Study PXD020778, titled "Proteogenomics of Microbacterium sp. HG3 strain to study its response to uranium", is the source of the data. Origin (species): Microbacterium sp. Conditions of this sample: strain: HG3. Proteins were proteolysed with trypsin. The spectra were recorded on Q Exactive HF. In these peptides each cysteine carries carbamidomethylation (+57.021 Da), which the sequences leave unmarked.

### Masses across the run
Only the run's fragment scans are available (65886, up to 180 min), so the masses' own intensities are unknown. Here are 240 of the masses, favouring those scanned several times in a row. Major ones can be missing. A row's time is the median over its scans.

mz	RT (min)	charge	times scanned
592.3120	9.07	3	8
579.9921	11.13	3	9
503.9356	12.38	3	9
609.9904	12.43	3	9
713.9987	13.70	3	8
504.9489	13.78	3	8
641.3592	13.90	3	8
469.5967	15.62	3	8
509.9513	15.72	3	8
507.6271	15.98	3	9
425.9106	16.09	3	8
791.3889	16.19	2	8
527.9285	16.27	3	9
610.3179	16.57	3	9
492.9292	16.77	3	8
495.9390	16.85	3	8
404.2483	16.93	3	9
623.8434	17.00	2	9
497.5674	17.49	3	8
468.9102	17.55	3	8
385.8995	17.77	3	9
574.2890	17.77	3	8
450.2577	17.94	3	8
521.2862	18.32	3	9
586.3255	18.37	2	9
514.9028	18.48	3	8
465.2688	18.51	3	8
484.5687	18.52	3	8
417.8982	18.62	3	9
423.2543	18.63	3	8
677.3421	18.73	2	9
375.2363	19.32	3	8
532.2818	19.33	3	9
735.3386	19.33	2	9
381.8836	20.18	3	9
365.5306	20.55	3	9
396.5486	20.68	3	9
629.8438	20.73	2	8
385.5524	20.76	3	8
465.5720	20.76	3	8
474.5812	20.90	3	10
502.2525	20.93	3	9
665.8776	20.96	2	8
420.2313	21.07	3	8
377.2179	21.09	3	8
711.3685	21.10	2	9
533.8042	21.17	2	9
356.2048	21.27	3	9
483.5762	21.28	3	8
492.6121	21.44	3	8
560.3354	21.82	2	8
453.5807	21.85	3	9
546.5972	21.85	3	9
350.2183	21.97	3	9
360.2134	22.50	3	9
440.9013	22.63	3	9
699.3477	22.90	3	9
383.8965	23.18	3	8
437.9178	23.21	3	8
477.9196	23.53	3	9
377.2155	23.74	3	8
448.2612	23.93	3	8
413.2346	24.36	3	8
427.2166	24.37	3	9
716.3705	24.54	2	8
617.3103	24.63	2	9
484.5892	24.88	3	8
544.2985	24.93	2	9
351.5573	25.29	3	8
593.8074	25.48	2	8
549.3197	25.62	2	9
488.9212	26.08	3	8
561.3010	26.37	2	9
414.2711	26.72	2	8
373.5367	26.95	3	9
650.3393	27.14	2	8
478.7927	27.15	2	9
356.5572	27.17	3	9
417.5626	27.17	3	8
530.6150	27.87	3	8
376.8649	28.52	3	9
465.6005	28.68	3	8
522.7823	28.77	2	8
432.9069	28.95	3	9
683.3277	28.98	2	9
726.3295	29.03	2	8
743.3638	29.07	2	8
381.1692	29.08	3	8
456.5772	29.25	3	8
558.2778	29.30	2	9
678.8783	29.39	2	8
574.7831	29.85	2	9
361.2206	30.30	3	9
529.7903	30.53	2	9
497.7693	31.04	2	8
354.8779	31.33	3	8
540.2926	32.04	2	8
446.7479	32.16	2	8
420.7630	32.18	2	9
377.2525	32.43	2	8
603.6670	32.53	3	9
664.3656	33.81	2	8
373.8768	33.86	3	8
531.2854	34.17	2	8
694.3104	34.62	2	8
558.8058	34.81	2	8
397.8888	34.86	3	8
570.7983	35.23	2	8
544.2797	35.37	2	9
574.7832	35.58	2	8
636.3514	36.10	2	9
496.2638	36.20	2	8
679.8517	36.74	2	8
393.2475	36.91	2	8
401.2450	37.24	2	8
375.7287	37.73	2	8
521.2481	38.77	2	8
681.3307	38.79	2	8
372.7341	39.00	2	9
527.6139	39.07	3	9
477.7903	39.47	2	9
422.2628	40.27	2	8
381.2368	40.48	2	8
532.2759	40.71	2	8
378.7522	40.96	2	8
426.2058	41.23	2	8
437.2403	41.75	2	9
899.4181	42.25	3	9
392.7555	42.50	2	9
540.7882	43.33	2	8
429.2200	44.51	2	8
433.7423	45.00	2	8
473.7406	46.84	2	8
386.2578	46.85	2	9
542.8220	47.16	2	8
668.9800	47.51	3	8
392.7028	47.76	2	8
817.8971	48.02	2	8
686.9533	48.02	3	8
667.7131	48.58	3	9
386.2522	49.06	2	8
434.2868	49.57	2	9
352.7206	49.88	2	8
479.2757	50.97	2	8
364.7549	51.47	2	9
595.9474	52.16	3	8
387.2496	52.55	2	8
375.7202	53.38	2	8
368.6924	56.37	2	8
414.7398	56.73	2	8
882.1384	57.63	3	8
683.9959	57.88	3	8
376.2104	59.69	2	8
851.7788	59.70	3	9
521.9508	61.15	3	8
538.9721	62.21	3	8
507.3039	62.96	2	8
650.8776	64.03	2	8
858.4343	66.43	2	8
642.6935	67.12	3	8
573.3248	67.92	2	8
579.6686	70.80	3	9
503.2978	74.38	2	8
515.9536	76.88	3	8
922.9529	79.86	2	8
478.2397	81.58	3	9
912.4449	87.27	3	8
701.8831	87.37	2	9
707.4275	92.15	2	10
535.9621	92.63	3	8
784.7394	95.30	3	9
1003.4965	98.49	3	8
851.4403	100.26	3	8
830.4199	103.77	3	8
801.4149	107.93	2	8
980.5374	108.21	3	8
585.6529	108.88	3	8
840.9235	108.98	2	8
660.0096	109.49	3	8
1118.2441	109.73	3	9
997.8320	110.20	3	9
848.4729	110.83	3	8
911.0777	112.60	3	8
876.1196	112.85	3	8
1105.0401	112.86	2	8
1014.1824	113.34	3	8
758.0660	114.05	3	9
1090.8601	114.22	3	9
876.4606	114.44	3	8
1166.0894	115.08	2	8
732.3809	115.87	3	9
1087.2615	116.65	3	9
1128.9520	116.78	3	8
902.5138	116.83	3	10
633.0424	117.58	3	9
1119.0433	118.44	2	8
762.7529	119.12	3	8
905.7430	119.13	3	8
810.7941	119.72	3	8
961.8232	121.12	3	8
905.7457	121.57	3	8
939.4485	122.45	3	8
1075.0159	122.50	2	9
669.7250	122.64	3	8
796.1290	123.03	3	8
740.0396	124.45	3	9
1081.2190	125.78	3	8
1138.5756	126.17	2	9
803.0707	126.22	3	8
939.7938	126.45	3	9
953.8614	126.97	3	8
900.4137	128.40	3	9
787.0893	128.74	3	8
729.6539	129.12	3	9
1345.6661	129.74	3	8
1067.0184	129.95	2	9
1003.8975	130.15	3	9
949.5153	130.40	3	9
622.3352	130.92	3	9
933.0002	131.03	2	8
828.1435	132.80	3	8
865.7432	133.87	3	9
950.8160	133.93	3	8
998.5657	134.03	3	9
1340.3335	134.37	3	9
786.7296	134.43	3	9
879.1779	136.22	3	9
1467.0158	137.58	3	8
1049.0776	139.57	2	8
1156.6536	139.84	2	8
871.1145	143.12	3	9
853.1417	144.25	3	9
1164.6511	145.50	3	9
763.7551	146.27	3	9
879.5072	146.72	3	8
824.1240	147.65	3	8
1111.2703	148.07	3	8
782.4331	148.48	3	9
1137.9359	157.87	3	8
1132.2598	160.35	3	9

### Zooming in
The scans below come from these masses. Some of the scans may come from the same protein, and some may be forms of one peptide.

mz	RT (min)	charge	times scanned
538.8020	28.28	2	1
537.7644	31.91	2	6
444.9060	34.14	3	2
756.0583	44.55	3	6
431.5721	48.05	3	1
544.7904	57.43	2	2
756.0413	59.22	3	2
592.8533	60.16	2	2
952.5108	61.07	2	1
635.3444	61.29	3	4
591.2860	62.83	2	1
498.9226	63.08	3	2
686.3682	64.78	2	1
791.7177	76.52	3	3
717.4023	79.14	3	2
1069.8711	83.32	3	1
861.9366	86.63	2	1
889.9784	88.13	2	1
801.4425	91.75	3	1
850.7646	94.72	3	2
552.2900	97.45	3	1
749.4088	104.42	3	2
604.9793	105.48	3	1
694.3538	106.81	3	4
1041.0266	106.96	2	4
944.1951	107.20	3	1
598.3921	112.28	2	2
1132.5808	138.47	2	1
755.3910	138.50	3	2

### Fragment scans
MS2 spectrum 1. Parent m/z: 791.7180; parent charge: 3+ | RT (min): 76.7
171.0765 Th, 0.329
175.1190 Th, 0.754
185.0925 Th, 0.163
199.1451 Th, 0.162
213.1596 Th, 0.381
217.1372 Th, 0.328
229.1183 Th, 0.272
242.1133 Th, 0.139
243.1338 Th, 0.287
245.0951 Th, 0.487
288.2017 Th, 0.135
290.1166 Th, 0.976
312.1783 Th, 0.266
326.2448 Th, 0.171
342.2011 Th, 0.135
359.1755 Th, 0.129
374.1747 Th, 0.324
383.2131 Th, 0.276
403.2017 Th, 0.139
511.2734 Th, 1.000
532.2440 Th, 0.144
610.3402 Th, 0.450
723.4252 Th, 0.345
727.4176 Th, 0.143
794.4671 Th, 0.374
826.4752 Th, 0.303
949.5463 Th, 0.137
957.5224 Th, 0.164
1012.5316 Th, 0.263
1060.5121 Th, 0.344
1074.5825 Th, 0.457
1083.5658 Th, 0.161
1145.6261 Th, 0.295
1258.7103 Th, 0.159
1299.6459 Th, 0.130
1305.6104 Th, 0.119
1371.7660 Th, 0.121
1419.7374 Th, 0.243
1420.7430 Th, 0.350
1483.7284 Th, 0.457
Interpretation: SAMLEVVCPSSEAAM[Oxidation]ALVGAAHR (99%)
Source protein: Probable cell division protein WhiA (whiA, A0AAJ5VDP6, Microbacterium maritypicum)
Peak labels: y5 = 511.27, b3 = 290.12, y1 = 175.12, y15 = 1483.73, y6 = 610.34, internal LV = 213.16, y8 = 794.47, y15-CH4SO M+1 = 1420.74, y7 = 723.43, internal MLE = 374.17, internal LE = 243.13, y3 = 383.21, internal EV = 229.12, y2 = 312.18, y10 = 1012.53, y15-CH4SO = 1419.74, internal PS = 185.09, internal VV = 199.15, y11 = 1083.57, b5 = 532.24, b4 = 403.20, internal LEV = 342.20, y13 = 1299.65, internal VVC = 359.18

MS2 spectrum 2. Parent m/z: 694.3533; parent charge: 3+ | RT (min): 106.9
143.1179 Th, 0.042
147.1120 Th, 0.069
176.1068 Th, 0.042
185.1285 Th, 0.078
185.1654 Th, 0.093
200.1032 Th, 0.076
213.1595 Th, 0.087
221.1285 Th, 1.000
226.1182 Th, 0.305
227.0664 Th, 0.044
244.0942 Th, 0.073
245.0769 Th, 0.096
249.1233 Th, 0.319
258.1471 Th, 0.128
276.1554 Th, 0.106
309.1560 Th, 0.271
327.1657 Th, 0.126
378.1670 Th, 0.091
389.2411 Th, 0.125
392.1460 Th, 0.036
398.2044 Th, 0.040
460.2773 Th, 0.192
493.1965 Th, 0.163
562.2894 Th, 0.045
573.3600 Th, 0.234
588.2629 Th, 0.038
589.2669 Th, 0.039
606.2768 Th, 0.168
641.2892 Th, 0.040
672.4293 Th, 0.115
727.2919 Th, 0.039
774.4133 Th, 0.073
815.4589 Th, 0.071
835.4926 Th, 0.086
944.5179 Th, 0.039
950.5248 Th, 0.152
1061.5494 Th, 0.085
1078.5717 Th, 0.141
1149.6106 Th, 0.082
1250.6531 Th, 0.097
Interpretation: TFEDLPQTAQDYVLALEK (99%)
Peak labels: a2 = 221.13, b2 = 249.12, internal PQ = 226.12, internal PQT-H2O = 309.16, y5 = 573.36, y4 = 460.28, b5 = 606.28, b4 = 493.20, y8 = 950.52, y9 = 1078.57, y2-H2O = 258.15, internal PQT = 327.17, y3 = 389.24, y6 = 672.43, y2 = 276.16, y11 = 1250.65, internal ED = 245.08, internal VL-CO = 185.17, b3 = 378.17, internal VL = 213.16, y7 = 835.49, y9-NH3 = 1061.55, y10 = 1149.61, internal LA = 185.13, internal AQ = 200.10, internal QD = 244.09, y1 = 147.11, internal ED-H2O = 227.07, internal PQTAQD = 641.29, internal PQTA = 398.20, b5-H2O = 588.26, internal FED = 392.15

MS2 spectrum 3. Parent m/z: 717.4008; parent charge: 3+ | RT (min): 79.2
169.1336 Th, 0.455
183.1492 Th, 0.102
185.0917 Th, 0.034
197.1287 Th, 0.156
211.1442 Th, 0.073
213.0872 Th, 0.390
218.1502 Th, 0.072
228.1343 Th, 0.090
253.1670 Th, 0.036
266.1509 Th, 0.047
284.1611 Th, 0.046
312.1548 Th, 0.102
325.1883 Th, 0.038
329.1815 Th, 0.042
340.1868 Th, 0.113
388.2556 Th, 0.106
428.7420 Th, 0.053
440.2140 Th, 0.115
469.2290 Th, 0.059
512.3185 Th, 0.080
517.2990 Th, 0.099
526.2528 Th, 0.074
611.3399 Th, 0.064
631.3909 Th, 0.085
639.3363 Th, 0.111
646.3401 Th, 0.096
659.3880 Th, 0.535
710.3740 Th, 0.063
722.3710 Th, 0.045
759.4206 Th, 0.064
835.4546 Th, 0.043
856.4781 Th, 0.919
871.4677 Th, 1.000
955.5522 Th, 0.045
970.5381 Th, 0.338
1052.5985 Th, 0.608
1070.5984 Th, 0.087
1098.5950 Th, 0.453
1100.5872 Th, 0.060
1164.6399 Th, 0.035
Interpretation: LRELFPDVQPVPLEEGIAK (99%)
Peak labels: b7 = 871.47, y8 = 856.48, y10 = 1052.60, b5 = 659.39, internal PV-CO = 169.13, b9 = 1098.60, internal PD = 213.09, b8 = 970.54, internal PV = 197.13, internal PDVQ = 440.21, internal PLE = 340.19, internal PLEEGI = 639.34, y4 = 388.26, internal PDV = 312.15, internal PL-CO = 183.15, y5 = 517.30, y6 = 646.34, internal VQ = 228.13, a9 = 1070.60, a5 = 631.39, b4 = 512.32, internal PLEEG = 526.25, internal PL = 211.14, y2 = 218.15, y7 = 759.42, internal PLEE = 469.23, y8²⁺ = 428.74, y9 = 955.55, internal VQP = 325.19, b2-NH3 = 253.17, internal PD-CO = 185.09

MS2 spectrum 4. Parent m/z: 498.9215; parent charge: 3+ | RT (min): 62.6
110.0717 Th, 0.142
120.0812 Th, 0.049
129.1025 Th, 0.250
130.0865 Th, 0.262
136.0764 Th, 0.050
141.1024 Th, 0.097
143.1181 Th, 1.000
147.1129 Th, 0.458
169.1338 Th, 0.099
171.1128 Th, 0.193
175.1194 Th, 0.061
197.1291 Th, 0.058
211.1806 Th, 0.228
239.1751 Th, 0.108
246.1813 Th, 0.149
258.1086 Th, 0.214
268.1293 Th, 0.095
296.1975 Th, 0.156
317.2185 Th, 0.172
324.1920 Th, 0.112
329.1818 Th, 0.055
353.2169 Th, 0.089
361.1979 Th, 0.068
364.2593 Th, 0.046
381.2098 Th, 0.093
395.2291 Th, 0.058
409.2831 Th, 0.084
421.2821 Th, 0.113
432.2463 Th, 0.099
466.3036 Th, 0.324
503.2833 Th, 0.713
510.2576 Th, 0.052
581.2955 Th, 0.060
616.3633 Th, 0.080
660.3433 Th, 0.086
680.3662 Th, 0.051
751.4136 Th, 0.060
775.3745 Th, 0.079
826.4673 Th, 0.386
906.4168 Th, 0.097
Interpretation: APVALHMDGLEWR (90%)
Source protein: DUF1972 domain-containing protein (NMQ05_02745, A0ACD4B720, Microbacterium maritypicum)
Peak labels: imm H = 110.07, y7 = 906.42, a2 = 141.10, y5 = 660.34, y6 = 775.37, y2 = 361.20, y1 = 175.12

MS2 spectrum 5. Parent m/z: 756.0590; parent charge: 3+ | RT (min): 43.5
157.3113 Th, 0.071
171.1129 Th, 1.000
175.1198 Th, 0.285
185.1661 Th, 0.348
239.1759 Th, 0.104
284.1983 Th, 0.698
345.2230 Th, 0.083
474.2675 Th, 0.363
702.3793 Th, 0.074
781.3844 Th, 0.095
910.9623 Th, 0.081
Interpretation: AVIVGM[Oxidation]QVDQDRHVIDEAVR (90%)
Source protein: Universal stress protein (F6W70_11805, A0AAD3X110, Microbacterium maritypicum)
Peak labels: b2 = 171.11, b3 = 284.20, y4 = 474.27, y1 = 175.12, y3 = 345.22, y6 = 702.38

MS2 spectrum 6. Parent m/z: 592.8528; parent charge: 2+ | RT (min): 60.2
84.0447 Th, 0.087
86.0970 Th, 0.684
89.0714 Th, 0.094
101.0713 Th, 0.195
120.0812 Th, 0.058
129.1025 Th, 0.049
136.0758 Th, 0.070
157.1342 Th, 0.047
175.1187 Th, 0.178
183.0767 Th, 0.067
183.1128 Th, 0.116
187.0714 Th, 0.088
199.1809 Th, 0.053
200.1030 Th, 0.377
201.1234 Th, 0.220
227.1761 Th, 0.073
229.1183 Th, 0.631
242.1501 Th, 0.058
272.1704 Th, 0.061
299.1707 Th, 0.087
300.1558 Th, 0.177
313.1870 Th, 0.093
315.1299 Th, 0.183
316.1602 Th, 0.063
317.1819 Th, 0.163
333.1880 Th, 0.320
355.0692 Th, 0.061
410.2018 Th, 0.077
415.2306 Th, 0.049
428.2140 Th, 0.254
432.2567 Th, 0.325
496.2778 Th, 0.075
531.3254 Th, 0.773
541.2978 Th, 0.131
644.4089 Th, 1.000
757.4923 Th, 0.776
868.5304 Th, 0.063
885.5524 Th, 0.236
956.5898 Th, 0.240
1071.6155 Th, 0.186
Interpretation: LDAQLIVVGTR (99%)
Source protein: Universal stress protein (F6W70_11805, A0AAD3X110, Microbacterium maritypicum)
Peak labels: y6 = 644.41, y7 = 757.49, y5 = 531.33, imm L/I = 86.10, b2 = 229.12, internal AQ = 200.10, y4 = 432.26, y3 = 333.19, b4 = 428.21, y9 = 956.59, y8 = 885.55, a2 = 201.12, imm Q = 101.07, y10 = 1071.62, internal DAQ = 315.13, y1 = 175.12, b3 = 300.16, b5 = 541.30, internal AQL = 313.19, internal DA = 187.07, imm Q-NH3 = 84.04, b4-H2O = 410.20, internal LI = 227.18, y8-NH3 = 868.53, y3-NH3 = 316.16, internal QL = 242.15, internal LI-CO = 199.18, y4-NH3 = 415.23

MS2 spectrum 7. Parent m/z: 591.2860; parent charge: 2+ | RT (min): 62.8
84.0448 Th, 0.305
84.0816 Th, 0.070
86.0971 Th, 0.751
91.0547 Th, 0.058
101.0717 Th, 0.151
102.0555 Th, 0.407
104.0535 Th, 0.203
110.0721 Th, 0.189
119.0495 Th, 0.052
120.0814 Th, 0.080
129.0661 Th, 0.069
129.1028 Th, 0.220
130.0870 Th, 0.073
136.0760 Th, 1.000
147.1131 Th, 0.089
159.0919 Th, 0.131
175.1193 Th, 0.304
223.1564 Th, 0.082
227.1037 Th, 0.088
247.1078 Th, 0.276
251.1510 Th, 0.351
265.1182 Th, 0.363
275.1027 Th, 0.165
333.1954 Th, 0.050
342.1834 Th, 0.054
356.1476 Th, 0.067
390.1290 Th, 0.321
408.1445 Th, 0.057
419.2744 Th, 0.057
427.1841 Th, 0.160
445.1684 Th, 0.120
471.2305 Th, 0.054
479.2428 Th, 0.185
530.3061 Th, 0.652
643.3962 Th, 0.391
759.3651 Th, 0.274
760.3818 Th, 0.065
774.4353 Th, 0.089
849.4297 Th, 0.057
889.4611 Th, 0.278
Interpretation: EYDMLGNLAR (99%)
Source protein: DUF4032 domain-containing protein (PWF71_12815, A0AAJ5V9S2, Microbacterium maritypicum)
Peak labels: imm Y = 136.08, imm L/I = 86.10, y5 = 530.31, a1 = 102.06, y6 = 643.40, a2 = 265.12, b3-H2O = 390.13, imm E-H2O = 84.04, y1 = 175.12, y8 = 889.46, imm M = 104.05, b2-H2O = 275.10, y7 = 774.44, b3 = 408.14

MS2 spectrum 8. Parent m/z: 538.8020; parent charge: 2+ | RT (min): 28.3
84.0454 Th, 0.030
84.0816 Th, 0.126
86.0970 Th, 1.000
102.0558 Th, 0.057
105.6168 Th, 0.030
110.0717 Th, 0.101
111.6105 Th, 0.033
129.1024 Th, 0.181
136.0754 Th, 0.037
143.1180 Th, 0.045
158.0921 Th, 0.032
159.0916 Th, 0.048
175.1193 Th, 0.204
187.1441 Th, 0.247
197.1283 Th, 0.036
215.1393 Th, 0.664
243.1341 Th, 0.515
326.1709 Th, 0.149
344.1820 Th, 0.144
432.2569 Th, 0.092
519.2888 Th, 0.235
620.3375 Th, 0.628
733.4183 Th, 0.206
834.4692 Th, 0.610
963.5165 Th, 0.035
Interpretation: LETITSGSIR (99%)
Peak labels: imm L/I = 86.10, a2 = 215.14, y6 = 620.34, y8 = 834.47, b2 = 243.13, y5 = 519.29, y7 = 733.42, y1 = 175.12, b3-H2O = 326.17, b3 = 344.18, y4 = 432.26, imm E = 102.06, y9 = 963.52, y1-NH3 = 158.09, imm E-H2O = 84.05

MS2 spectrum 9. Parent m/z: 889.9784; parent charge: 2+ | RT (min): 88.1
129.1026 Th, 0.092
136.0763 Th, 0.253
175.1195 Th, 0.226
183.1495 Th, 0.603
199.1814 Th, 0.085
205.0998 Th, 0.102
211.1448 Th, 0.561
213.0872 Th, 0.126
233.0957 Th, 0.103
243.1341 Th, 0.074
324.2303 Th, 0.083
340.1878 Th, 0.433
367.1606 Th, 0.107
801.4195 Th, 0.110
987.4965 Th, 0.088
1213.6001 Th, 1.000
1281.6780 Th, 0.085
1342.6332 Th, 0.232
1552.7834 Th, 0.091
Interpretation: LLPIEPEWVNAVNER (99%)
Peak labels: y10 = 1213.60, internal LP-CO = 183.15, internal LP = 211.14, internal PIE = 340.19, y11 = 1342.63, y1 = 175.12, y7 = 801.42, y13 = 1552.78, y8 = 987.50, a2 = 199.18, b3 = 324.23, internal IE = 243.13

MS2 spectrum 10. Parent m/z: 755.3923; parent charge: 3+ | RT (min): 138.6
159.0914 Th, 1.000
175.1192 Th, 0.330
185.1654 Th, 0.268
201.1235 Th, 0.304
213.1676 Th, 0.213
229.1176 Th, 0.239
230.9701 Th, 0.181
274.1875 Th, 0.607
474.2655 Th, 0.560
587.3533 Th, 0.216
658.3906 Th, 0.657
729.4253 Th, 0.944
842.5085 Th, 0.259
Interpretation: VLDNDVTAWSSSFLAALAEVR (90%)
Peak labels: imm W = 159.09, y7 = 729.43, y6 = 658.39, y2 = 274.19, y4 = 474.27, y1 = 175.12, internal VT = 201.12, a2 = 185.17, y8 = 842.51, internal LD = 229.12, y5 = 587.35

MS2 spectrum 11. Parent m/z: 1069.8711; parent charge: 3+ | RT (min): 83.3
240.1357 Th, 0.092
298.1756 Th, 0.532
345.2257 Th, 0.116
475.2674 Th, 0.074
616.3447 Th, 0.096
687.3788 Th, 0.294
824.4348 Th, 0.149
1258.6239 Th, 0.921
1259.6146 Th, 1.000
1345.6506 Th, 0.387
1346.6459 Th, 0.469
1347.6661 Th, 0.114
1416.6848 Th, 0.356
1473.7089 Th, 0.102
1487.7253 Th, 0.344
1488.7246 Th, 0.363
Interpretation: PVTPAALAHAEDLADFVAASPSSYHAAAEVAR picked at isotope +2 (90%)
Peak labels: y12 = 1258.62, b3 = 298.18, y13 M+1 = 1346.65, y13 = 1345.65, y15 M+1 = 1488.72, y14 = 1416.68, y15 = 1487.73, y7 = 687.38, y8 = 824.43, y3 = 345.23, y6 = 616.34, internal PAA = 240.14

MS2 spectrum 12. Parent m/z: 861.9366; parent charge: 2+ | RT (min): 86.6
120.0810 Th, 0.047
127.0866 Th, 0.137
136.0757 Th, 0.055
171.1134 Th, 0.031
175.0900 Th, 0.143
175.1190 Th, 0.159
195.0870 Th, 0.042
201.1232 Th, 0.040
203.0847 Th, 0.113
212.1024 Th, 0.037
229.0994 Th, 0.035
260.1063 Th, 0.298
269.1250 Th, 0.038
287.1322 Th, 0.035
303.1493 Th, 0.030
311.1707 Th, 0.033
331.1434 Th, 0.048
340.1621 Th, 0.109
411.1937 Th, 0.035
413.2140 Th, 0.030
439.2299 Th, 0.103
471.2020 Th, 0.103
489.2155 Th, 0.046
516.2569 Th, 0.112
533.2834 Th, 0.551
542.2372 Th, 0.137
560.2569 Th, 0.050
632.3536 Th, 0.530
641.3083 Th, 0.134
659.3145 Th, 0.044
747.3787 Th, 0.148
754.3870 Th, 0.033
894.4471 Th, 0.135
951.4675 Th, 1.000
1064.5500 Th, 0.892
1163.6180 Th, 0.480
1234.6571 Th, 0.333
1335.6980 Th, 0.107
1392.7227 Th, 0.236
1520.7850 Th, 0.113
Interpretation: AMGAGTAVIGFDVPFNR (99%)
Source protein: DUF1972 domain-containing protein (NMQ05_02745, A0ACD4B720, Microbacterium maritypicum)
Peak labels: y8 = 951.47, y9 = 1064.55, y4 = 533.28, y5 = 632.35, y10 = 1163.62, y11 = 1234.66, b3 = 260.11, y13 = 1392.72, y1 = 175.12, y6 = 747.38, a2 = 175.09, b7-H2O = 542.24, y7 = 894.45, b8-H2O = 641.31, b2 = 203.08, y15 = 1520.79, y4-NH3 = 516.26, y12 = 1335.70, b6-H2O = 471.20, b4 = 331.14, imm F = 120.08, b6 = 489.22, b8 = 659.31, internal GAGT = 287.13, b9-H2O = 754.39, internal AV = 171.11, a4 = 303.15

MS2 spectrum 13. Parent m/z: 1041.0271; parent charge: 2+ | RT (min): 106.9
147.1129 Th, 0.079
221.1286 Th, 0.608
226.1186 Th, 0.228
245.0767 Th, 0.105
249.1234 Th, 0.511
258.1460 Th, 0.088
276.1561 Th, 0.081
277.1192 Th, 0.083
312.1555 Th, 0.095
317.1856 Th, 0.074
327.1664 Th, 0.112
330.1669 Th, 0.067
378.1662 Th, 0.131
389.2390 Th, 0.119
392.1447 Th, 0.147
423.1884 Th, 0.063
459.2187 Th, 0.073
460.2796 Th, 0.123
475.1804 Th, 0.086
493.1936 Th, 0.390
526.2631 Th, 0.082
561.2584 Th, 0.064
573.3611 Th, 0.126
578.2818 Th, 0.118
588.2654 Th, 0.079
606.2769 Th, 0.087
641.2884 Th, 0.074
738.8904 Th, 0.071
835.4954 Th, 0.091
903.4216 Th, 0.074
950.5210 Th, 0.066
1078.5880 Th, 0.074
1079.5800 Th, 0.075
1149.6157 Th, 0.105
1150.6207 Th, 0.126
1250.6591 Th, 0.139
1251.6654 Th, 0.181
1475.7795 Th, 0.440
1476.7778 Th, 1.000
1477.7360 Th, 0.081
Same neutral mass as scan 2, at another charge and at about the same time. Recurring here: scan 2's y3, y4, y5, y7, y8, y9, y10 and y11.
Interpretation: TFEDLPQTAQDYVLALEK (99%)
Peak labels: a2 = 221.13, b2 = 249.12, y13 = 1475.78, b4 = 493.19, internal PQ = 226.12, y11 M+1 = 1251.67, internal FED = 392.14, y11 = 1250.66, b3 = 378.17, y10 M+1 = 1150.62, y5 = 573.36, y4 = 460.28, y3 = 389.24, a5 = 578.28, internal PQT = 327.17, y10 = 1149.62, internal ED = 245.08, y7 = 835.50, y2-H2O = 258.15, b5 = 606.28, b4-H2O = 475.18, internal FE = 277.12, internal PQTAQ = 526.26, y2 = 276.16, y1 = 147.11, b5-H2O = 588.27, internal PQTAQD = 641.29, y9 = 1078.59, y8 = 950.52

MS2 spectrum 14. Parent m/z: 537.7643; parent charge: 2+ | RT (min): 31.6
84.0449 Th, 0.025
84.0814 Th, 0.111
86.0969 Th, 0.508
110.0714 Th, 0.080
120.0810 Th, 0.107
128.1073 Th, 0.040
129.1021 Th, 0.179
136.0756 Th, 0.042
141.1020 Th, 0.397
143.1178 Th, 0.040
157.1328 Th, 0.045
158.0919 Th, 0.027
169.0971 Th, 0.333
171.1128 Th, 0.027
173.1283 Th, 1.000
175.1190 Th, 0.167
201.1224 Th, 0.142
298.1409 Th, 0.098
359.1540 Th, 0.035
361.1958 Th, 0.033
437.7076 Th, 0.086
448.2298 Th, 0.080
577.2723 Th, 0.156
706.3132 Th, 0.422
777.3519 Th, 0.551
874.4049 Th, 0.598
Interpretation: SIPAEESWR (99%)
Source protein: DUF1990 domain-containing protein (MLI01_09270, A0A4Y4B5R6, Microbacterium maritypicum)
Peak labels: a2 = 173.13, y7 = 874.40, y6 = 777.35, imm L/I = 86.10, y5 = 706.31, internal PA-CO = 141.10, internal PA = 169.10, y1 = 175.12, y4 = 577.27, b2 = 201.12, internal PAE = 298.14, y7²⁺ = 437.71, y3 = 448.23, y2 = 361.20, y1-NH3 = 158.09, imm E-H2O = 84.04

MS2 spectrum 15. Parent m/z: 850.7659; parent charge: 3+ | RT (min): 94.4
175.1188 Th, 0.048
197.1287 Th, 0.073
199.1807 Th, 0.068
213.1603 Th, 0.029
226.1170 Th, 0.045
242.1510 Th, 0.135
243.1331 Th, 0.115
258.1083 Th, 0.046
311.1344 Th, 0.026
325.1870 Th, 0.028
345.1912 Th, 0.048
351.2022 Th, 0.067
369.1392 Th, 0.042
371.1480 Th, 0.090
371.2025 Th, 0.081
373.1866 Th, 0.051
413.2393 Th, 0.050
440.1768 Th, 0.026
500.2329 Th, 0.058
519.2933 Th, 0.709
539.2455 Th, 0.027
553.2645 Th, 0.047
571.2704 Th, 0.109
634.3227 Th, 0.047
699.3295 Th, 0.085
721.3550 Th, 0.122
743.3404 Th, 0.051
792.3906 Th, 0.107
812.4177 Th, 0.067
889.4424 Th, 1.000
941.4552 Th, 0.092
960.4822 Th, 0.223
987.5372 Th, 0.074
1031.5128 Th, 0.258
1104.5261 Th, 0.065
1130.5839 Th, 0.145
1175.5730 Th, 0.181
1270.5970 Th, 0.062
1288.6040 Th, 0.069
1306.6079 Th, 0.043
Interpretation: GALEEAGALEYTTIVAAPASDPAGFK picked at isotope +1 (90%)
Source protein: F0F1 ATP synthase subunit alpha (atpA, A0ACD4B1R8, Microbacterium maritypicum)
Peak labels: y9 = 889.44, y5 = 519.29, y11 = 1031.51, y10 = 960.48, y12 = 1130.58, b3 = 242.15, y7 = 721.36, internal LE = 243.13, b6 = 571.27, y8 = 792.39, b10 = 941.46, b8 = 699.33, b13-H2O = 1288.60, y3 = 351.20, b9 = 812.42, b11 = 1104.53, b5 = 500.23, internal PAGF = 373.19, b6-H2O = 553.26, y6 = 634.32, internal EAG = 258.11, internal PAG = 226.12, b13 = 1306.61, internal IV = 213.16, internal PASDPA = 539.25

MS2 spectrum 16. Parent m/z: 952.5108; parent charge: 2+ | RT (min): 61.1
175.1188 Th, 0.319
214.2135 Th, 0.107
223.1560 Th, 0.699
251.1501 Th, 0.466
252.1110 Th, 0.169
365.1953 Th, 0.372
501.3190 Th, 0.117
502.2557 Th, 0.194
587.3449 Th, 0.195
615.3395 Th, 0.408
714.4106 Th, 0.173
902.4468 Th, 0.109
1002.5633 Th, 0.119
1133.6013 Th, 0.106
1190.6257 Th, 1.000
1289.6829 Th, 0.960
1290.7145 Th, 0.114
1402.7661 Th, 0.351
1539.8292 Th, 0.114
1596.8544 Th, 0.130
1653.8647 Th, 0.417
Interpretation: HIGGHIVGMSTALEAIAAR (99%)
Source protein: Purine-nucleoside phosphorylase (NMQ05_06340, A0ACD4BA13, Microbacterium maritypicum)
Peak labels: y12 = 1190.63, y13 = 1289.68, a2 = 223.16, b2 = 251.15, y17 = 1653.86, b6 = 615.34, b4 = 365.20, y14 = 1402.77, y1 = 175.12, a6 = 587.34, b5 = 502.26, b7 = 714.41, internal GGH = 252.11, y16 = 1596.85, y10 = 1002.56, y5 = 501.32, y15 = 1539.83, y11 = 1133.60

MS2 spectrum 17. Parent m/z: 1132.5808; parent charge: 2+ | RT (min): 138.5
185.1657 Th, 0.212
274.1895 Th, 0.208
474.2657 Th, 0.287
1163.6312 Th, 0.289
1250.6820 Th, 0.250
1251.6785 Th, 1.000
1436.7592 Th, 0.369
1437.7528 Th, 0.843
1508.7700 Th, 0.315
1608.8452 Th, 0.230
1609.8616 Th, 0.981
Interpretation: VLDNDVTAWSSSFLAALAEVR (90%)
Peak labels: y13 = 1436.76, y11 = 1163.63, y4 = 474.27, y12 = 1250.68, y15 = 1608.85, a2 = 185.17, y2 = 274.19

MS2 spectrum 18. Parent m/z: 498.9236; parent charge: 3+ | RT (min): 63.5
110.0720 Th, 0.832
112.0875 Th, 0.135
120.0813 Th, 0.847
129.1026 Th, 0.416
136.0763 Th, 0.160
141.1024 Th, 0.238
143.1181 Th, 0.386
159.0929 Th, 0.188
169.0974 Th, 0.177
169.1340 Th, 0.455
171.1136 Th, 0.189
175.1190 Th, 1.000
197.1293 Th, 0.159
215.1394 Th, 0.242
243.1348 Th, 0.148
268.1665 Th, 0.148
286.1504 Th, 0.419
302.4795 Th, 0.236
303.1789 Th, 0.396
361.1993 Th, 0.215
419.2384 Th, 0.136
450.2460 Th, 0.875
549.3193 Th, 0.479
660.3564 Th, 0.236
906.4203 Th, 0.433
Same precursor as scan 4. Shared peaks include that scan's y1, y2, y5 and y7.
Interpretation: APVALHMDGLEWR (99%)
Source protein: DUF1972 domain-containing protein (NMQ05_02745, A0ACD4B720, Microbacterium maritypicum)
Peak labels: y1 = 175.12, imm H = 110.07, y7 = 906.42, a2 = 141.10, y5 = 660.36, y2 = 361.20, imm W = 159.09, b2 = 169.10, b3 = 268.17, imm R-NH3 = 112.09

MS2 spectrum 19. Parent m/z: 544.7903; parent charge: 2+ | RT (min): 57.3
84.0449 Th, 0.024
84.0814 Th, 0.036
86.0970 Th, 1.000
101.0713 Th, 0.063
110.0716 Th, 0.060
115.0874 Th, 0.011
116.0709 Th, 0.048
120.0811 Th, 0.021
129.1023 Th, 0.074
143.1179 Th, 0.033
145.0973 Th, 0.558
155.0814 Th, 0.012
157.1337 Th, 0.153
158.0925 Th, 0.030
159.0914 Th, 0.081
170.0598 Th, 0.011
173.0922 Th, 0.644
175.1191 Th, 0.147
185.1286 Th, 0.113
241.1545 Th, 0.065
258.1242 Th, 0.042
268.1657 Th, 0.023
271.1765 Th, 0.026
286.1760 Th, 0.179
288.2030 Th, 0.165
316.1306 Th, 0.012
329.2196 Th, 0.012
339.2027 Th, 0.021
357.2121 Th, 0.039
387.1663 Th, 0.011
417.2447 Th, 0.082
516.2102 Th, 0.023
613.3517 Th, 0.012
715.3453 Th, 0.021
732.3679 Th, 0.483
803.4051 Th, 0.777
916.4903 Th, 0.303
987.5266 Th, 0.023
Interpretation: TAIAWEELR (99%)
Source protein: Probable cell division protein WhiA (whiA, A0AAJ5VDP6, Microbacterium maritypicum)
Peak labels: imm L/I = 86.10, y6 = 803.41, b2 = 173.09, a2 = 145.10, y5 = 732.37, y7 = 916.49, b3 = 286.18, y2 = 288.20, internal AI-CO = 157.13, y1 = 175.12, internal AI = 185.13, y3 = 417.24, imm W = 159.09, internal AW = 258.12, b4 = 357.21, y1-NH3 = 158.09, y2-NH3 = 271.18, imm E-H2O = 84.04, b3-H2O = 268.17, y8 = 987.53, internal AWEE = 516.21, b4-H2O = 339.20, y5-NH3 = 715.35, internal WE = 316.13, b2-H2O = 155.08, a4 = 329.22, internal AWE = 387.17

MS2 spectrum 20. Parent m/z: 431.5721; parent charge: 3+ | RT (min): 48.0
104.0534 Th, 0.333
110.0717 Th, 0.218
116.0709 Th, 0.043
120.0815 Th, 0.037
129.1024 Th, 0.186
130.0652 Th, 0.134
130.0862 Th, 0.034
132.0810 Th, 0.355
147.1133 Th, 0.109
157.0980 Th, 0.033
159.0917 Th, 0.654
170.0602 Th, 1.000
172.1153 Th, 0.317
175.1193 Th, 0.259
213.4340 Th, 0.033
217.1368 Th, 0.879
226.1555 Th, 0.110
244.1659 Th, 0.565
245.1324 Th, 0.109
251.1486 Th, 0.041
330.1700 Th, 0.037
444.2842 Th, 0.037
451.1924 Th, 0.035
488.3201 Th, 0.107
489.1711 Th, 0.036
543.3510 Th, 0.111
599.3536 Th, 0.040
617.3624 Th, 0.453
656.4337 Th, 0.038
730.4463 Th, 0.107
Interpretation: WPSEHIVSLPK (99%)
Source protein: DUF4032 domain-containing protein (PWF71_12815, A0AAJ5V9S2, Microbacterium maritypicum)
Peak labels: imm W = 159.09, y2 = 244.17, imm H = 110.07, y1-H2O = 129.10, y5 = 543.35, y2-H2O = 226.16, y1 = 147.11, y6 = 656.43, y4 = 444.28, internal PSEH = 451.19, y1-NH3 = 130.09

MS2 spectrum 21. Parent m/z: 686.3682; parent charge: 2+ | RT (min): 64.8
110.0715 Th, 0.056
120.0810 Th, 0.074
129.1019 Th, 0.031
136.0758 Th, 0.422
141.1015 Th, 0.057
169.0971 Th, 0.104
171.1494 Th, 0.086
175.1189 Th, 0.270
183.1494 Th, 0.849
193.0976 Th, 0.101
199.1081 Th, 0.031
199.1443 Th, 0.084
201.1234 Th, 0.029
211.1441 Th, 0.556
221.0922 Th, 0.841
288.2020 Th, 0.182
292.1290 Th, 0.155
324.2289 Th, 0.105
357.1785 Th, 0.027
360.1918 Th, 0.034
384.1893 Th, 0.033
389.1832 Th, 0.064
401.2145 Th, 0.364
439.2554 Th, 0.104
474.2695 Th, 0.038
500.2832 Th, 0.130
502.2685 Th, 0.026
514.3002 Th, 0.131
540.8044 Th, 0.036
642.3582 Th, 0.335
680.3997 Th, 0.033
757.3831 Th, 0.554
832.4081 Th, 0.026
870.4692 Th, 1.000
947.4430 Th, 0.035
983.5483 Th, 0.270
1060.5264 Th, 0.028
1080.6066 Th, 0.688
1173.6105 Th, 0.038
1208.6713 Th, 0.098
Interpretation: YGAPILDQLPER (99%)
Source protein: DUF1972 domain-containing protein (NMQ05_02745, A0ACD4B720, Microbacterium maritypicum)
Peak labels: y7 = 870.47, internal PI-CO = 183.15, b2 = 221.09, y9 = 1080.61, internal PI = 211.14, y6 = 757.38, imm Y = 136.08, y3 = 401.21, y5 = 642.36, y8 = 983.55, y1 = 175.12, b3 = 292.13, y4 = 514.30, internal PIL = 324.23, internal PILD = 439.26, internal AP = 169.10, a2 = 193.10, y11 = 1208.67, b4 = 389.18, internal AP-CO = 141.10, a5 = 474.27, y9²⁺ = 540.80, y3-NH3 = 384.19, internal PILDQL = 680.40, internal LDQ = 357.18, b5 = 502.27

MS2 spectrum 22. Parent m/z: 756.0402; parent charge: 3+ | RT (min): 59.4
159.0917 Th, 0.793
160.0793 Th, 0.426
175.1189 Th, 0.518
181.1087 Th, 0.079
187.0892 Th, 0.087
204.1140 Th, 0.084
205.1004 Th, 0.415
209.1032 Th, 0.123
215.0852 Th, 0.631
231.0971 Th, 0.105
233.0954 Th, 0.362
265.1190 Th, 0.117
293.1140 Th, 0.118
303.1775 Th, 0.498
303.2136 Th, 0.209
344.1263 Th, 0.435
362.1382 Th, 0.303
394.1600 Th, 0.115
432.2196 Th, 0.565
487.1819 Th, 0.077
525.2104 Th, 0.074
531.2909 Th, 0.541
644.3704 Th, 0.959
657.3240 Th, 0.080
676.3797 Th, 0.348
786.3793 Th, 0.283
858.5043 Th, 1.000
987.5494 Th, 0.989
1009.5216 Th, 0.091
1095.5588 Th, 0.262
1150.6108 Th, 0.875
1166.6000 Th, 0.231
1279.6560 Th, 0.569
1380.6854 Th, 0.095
Interpretation: HALTYAEWQASGFQPFEKR (90%)
Peak labels: imm W = 159.09, y1 = 175.12, y5 = 676.38, b7 = 786.38, y9 = 1095.56, y10 = 1166.60, y2 = 303.21, b2 = 209.10, a2 = 181.11

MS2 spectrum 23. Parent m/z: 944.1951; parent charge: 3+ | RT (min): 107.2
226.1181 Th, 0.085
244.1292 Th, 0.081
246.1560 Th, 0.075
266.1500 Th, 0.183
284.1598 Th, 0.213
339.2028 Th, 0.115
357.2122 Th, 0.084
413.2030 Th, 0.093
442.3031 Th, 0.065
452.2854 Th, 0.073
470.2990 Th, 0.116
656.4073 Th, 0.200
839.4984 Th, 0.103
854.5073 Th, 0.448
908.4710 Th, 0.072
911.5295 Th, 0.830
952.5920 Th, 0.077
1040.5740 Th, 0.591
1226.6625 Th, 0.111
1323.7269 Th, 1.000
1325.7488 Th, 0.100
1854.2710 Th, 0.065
Interpretation: AATLLLQQIEAGANLPSVEGPTPVLTAR (90%)
Peak labels: y13 = 1323.73, y9 = 911.53, y10 = 1040.57, y8 = 854.51, internal PSV = 284.16, y6 = 656.41, internal PSV-H2O = 266.15, b5 = 470.30, b4-H2O = 339.20, y12 = 1226.66, b8 = 839.50, internal PSVE = 413.20, b3-H2O = 226.12, b4 = 357.21, b3 = 244.13, b9 = 952.59, y2 = 246.16, b5-H2O = 452.29, a5 = 442.30

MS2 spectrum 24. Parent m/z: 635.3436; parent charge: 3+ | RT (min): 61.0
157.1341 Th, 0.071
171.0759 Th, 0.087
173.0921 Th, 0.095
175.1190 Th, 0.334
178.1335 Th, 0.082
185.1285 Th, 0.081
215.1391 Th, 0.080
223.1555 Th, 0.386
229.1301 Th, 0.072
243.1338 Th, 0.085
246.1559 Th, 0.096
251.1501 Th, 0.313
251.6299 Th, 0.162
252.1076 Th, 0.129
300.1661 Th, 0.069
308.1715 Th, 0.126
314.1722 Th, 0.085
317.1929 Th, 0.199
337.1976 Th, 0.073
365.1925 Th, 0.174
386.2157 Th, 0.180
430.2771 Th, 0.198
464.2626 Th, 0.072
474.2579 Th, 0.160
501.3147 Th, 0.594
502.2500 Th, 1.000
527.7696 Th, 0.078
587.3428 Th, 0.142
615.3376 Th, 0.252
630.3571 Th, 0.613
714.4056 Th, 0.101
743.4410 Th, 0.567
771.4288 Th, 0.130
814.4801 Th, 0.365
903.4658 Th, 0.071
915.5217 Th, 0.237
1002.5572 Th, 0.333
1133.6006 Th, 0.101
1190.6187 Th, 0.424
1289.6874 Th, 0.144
Same neutral mass as scan 16, at another charge and at about the same time. Shared peaks include that scan's b6, b7, y1, y5, y10, y11, y12 and y13.
Interpretation: HIGGHIVGMSTALEAIAAR (99%)
Source protein: Purine-nucleoside phosphorylase (NMQ05_06340, A0ACD4BA13, Microbacterium maritypicum)
Peak labels: b5 = 502.25, y6 = 630.36, y5 = 501.31, y7 = 743.44, y12 = 1190.62, a2 = 223.16, y8 = 814.48, y1 = 175.12, y10 = 1002.56, b2 = 251.15, b6 = 615.34, y9 = 915.52, y3 = 317.19, y4 = 430.28, b8²⁺ = 386.22, b4 = 365.19, b5²⁺ = 251.63, a5 = 474.26, y13 = 1289.69, a6 = 587.34, b8 = 771.43, internal GGH = 252.11, b3 = 308.17, y11 = 1133.60, b7 = 714.41, y2 = 246.16, internal TA = 173.09, internal LE = 243.13, internal ALE = 314.17, internal AL = 185.13, internal LE-CO = 215.14, a4 = 337.20, y2-NH3 = 229.13, internal AL-CO = 157.13, y3-NH3 = 300.17

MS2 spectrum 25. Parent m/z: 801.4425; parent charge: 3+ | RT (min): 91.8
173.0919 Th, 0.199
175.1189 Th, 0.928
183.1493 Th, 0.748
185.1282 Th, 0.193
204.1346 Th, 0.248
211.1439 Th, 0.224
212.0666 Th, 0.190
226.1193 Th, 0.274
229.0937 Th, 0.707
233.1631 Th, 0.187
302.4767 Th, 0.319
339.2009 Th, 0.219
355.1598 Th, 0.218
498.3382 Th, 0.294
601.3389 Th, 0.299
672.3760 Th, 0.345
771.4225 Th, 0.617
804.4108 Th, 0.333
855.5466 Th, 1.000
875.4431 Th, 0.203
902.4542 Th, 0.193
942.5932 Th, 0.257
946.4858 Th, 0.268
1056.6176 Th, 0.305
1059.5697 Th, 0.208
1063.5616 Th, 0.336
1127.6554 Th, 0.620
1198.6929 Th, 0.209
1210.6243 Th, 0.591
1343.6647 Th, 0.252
Interpretation: RRPDATFVFNAANSPFLPLLR (90%)
Source protein: DUF1972 domain-containing protein (NMQ05_02745, A0ACD4B720, Microbacterium maritypicum)
Peak labels: y7 = 855.55, y1 = 175.12, y10 = 1127.66, y14-NH3²⁺ = 771.42, y9 = 1056.62, y4 = 498.34, y11 = 1198.69
Apparently also in the isolation window: MVGRVEVPQEAFIAALSGDVEGK, charge 3, m/z 801.42; its peaks: y2 = 204.13, y8 = 804.41, y9 = 875.44, y10 = 946.49, y11 = 1059.57

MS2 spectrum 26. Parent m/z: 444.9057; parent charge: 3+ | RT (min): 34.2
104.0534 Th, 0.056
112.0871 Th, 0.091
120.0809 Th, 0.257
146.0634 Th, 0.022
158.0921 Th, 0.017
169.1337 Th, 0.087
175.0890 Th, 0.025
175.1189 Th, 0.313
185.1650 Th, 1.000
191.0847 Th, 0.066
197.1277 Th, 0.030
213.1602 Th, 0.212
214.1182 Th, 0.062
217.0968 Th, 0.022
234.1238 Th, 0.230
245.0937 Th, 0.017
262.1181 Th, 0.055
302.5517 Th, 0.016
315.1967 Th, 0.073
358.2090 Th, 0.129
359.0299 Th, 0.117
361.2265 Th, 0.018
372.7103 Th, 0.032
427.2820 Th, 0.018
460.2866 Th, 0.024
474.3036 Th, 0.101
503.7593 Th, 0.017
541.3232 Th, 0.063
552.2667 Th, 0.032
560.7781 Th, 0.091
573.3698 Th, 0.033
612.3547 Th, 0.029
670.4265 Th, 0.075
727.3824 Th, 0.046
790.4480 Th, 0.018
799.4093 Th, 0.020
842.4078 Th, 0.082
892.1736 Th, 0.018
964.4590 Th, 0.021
Interpretation: LVNFDDANLRR (99%)
Source protein: Probable cell division protein WhiA (whiA, A0AAJ5VDP6, Microbacterium maritypicum)
Peak labels: a2 = 185.17, y1 = 175.12, imm F = 120.08, internal NF-CO = 234.12, b2 = 213.16, y9²⁺ = 560.78, imm R-NH3 = 112.09, y7-NH3 = 842.41, y5²⁺ = 315.20, y4-NH3 = 541.32, internal VN = 214.12, internal NF = 262.12, y6-NH3 = 727.38, y9-NH3²⁺ = 552.27, y6²⁺ = 372.71, y5-NH3 = 612.35, y3-NH3 = 427.28, y1-NH3 = 158.09, y8²⁺ = 503.76

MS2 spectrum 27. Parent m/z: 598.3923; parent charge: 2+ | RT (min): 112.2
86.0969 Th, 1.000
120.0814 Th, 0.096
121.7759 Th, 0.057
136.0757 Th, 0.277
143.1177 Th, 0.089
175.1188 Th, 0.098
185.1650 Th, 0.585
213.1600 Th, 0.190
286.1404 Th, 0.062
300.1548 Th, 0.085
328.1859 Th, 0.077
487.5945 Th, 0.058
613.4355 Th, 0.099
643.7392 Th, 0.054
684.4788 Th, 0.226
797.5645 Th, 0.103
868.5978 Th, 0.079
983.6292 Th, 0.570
Interpretation: LVDALALLLVR (99%)
Source protein: DUF4032 domain-containing protein (PWF71_12815, A0AAJ5V9S2, Microbacterium maritypicum)
Peak labels: imm L/I = 86.10, a2 = 185.17, y9 = 983.63, y6 = 684.48, b2 = 213.16, y7 = 797.56, y5 = 613.44, y1 = 175.12, internal DAL = 300.15, y8 = 868.60, b3 = 328.19, internal VDA = 286.14

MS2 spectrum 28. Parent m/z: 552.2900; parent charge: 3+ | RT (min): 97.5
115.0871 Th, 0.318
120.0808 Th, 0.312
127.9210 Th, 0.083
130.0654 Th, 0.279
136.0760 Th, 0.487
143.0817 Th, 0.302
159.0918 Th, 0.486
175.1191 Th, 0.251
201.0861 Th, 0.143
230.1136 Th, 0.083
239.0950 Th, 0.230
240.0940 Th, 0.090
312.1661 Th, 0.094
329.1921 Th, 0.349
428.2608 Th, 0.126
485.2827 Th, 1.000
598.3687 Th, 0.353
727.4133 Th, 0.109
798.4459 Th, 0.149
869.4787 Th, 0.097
Interpretation: AASLQEWAAELGVGPR (99%)
Peak labels: y5 = 485.28, imm W = 159.09, y6 = 598.37, y3 = 329.19, a2 = 115.09, b2 = 143.08, y1 = 175.12, y8 = 798.45, internal AE = 201.09, y4 = 428.26, y7 = 727.41, y9 = 869.48, y3-NH3 = 312.17, b3 = 230.11

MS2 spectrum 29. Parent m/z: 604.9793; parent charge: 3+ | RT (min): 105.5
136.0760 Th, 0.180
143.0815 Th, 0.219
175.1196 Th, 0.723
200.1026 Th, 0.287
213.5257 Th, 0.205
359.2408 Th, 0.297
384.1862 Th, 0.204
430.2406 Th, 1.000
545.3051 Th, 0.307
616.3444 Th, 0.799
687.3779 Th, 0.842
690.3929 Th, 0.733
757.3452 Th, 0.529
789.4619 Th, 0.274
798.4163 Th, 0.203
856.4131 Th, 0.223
Interpretation: PTANPFEVAAQAAADIAR (90%)
Source protein: Purine-nucleoside phosphorylase (NMQ05_06340, A0ACD4BA13, Microbacterium maritypicum)
Peak labels: y7 = 687.38, y6 = 616.34, y1 = 175.12, b7 = 757.35, y5 = 545.31, y3 = 359.24, internal AQ = 200.10, b8 = 856.41, internal AA = 143.08, b4 = 384.19, y8-NH3 = 798.42

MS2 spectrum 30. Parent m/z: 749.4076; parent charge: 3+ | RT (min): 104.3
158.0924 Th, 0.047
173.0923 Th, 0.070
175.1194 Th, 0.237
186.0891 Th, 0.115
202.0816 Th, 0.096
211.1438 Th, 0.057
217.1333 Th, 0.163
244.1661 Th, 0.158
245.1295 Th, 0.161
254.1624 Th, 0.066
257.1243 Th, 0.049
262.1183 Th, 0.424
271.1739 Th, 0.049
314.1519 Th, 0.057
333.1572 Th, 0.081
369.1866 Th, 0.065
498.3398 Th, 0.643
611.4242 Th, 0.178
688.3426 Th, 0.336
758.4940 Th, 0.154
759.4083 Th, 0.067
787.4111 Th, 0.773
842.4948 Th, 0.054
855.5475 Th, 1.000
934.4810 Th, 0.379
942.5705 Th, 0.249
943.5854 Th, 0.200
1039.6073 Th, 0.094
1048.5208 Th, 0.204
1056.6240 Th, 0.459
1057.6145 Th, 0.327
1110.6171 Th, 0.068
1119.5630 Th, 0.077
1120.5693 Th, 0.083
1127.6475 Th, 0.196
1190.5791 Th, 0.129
Compared with scan 25, the neutral mass is about 156.10 Da lighter. Recurring here: scan 25's y1, y4, y7, y9 and y10.
Interpretation: RPDATFVFNAANSPFLPLLR (99%)
Source protein: DUF1972 domain-containing protein (NMQ05_02745, A0ACD4B720, Microbacterium maritypicum)
Peak labels: y7 = 855.55, b7 = 787.41, y4 = 498.34, y9 = 1056.62, internal FN = 262.12, b8 = 934.48, b6 = 688.34, y8 = 942.57, y1 = 175.12, b9 = 1048.52, y10 = 1127.65, y5 = 611.42, internal PF-CO = 217.13, internal PF = 245.13, y6 = 758.49, internal NA = 186.09, internal NS = 202.08, y9-NH3 = 1039.61, b10 M+1 = 1120.57, internal FNA = 333.16, b10 = 1119.56, internal AT = 173.09, b2 = 254.16, b3 = 369.19, internal LP = 211.14, internal NAA = 257.12, y2-NH3 = 271.17, y1-NH3 = 158.09

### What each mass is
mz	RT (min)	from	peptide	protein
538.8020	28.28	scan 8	LETITSGSIR	-
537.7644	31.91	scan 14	SIPAEESWR	DUF1990 domain-containing protein (A0A4Y4B5R6)
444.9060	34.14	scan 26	LVNFDDANLRR	whiA
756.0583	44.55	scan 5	AVIVGM[Oxidation]QVDQDRHVIDEAVR	Universal stress protein (A0AAD3X110)
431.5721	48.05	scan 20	WPSEHIVSLPK	DUF4032 domain-containing protein (A0AAJ5V9S2)
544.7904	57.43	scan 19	TAIAWEELR	whiA
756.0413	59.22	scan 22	HALTYAEWQASGFQPFEKR	-
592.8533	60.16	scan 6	LDAQLIVVGTR	Universal stress protein (A0AAD3X110)
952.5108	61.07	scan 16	HIGGHIVGMSTALEAIAAR	Purine-nucleoside phosphorylase (A0ACD4BA13)
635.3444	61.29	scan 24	HIGGHIVGMSTALEAIAAR	Purine-nucleoside phosphorylase (A0ACD4BA13)
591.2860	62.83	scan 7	EYDMLGNLAR	DUF4032 domain-containing protein (A0AAJ5V9S2)
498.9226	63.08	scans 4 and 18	APVALHMDGLEWR	DUF1972 domain-containing protein (A0ACD4B720)
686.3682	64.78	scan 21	YGAPILDQLPER	DUF1972 domain-containing protein (A0ACD4B720)
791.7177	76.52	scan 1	SAMLEVVCPSSEAAM[Oxidation]ALVGAAHR	whiA
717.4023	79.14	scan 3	LRELFPDVQPVPLEEGIAK	-
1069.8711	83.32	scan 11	PVTPAALAHAEDLADFVAASPSSYHAAAEVAR picked at isotope +2	-
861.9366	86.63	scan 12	AMGAGTAVIGFDVPFNR	DUF1972 domain-containing protein (A0ACD4B720)
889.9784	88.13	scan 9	LLPIEPEWVNAVNER	-
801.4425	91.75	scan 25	RRPDATFVFNAANSPFLPLLR	DUF1972 domain-containing protein (A0ACD4B720)
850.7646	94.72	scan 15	GALEEAGALEYTTIVAAPASDPAGFK picked at isotope +1	atpA
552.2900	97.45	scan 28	AASLQEWAAELGVGPR	-
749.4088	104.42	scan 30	RPDATFVFNAANSPFLPLLR	DUF1972 domain-containing protein (A0ACD4B720)
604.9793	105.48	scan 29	PTANPFEVAAQAAADIAR	Purine-nucleoside phosphorylase (A0ACD4BA13)
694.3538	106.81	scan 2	TFEDLPQTAQDYVLALEK	-
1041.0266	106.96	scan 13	TFEDLPQTAQDYVLALEK	-
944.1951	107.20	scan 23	AATLLLQQIEAGANLPSVEGPTPVLTAR	-
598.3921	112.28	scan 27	LVDALALLLVR	DUF4032 domain-containing protein (A0AAJ5V9S2)
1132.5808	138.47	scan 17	VLDNDVTAWSSSFLAALAEVR	-
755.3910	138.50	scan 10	VLDNDVTAWSSSFLAALAEVR	-

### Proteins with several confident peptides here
- Scans 1, 19 and 26: 3 peptides of Probable cell division protein WhiA (whiA, A0AAJ5VDP6, Microbacterium maritypicum). These scans cover residues 146-168, 204-212 and 224-234 of its 325 residues.
- Scans 4, 12, 18, 21, 25 and 30: 5 peptides of DUF1972 domain-containing protein (NMQ05_02745, A0ACD4B720, Microbacterium maritypicum). These scans cover residues 89-109, 113-125, 175-186 and 291-307 of its 398 residues.
- Scans 5 and 6: 2 peptides of Universal stress protein (F6W70_11805, A0AAD3X110, Microbacterium maritypicum). These scans cover residues 21-40 and 123-133 of its 181 residues.
- Scans 7, 20 and 27: 3 peptides of DUF4032 domain-containing protein (PWF71_12815, A0AAJ5V9S2, Microbacterium maritypicum). These scans cover residues 28-38, 68-77 and 131-141 of its 434 residues.
- Scans 16, 24 and 29: 2 peptides of Purine-nucleoside phosphorylase (NMQ05_06340, A0ACD4BA13, Microbacterium maritypicum). These scans cover residues 12-29 and 208-226 of its 277 residues.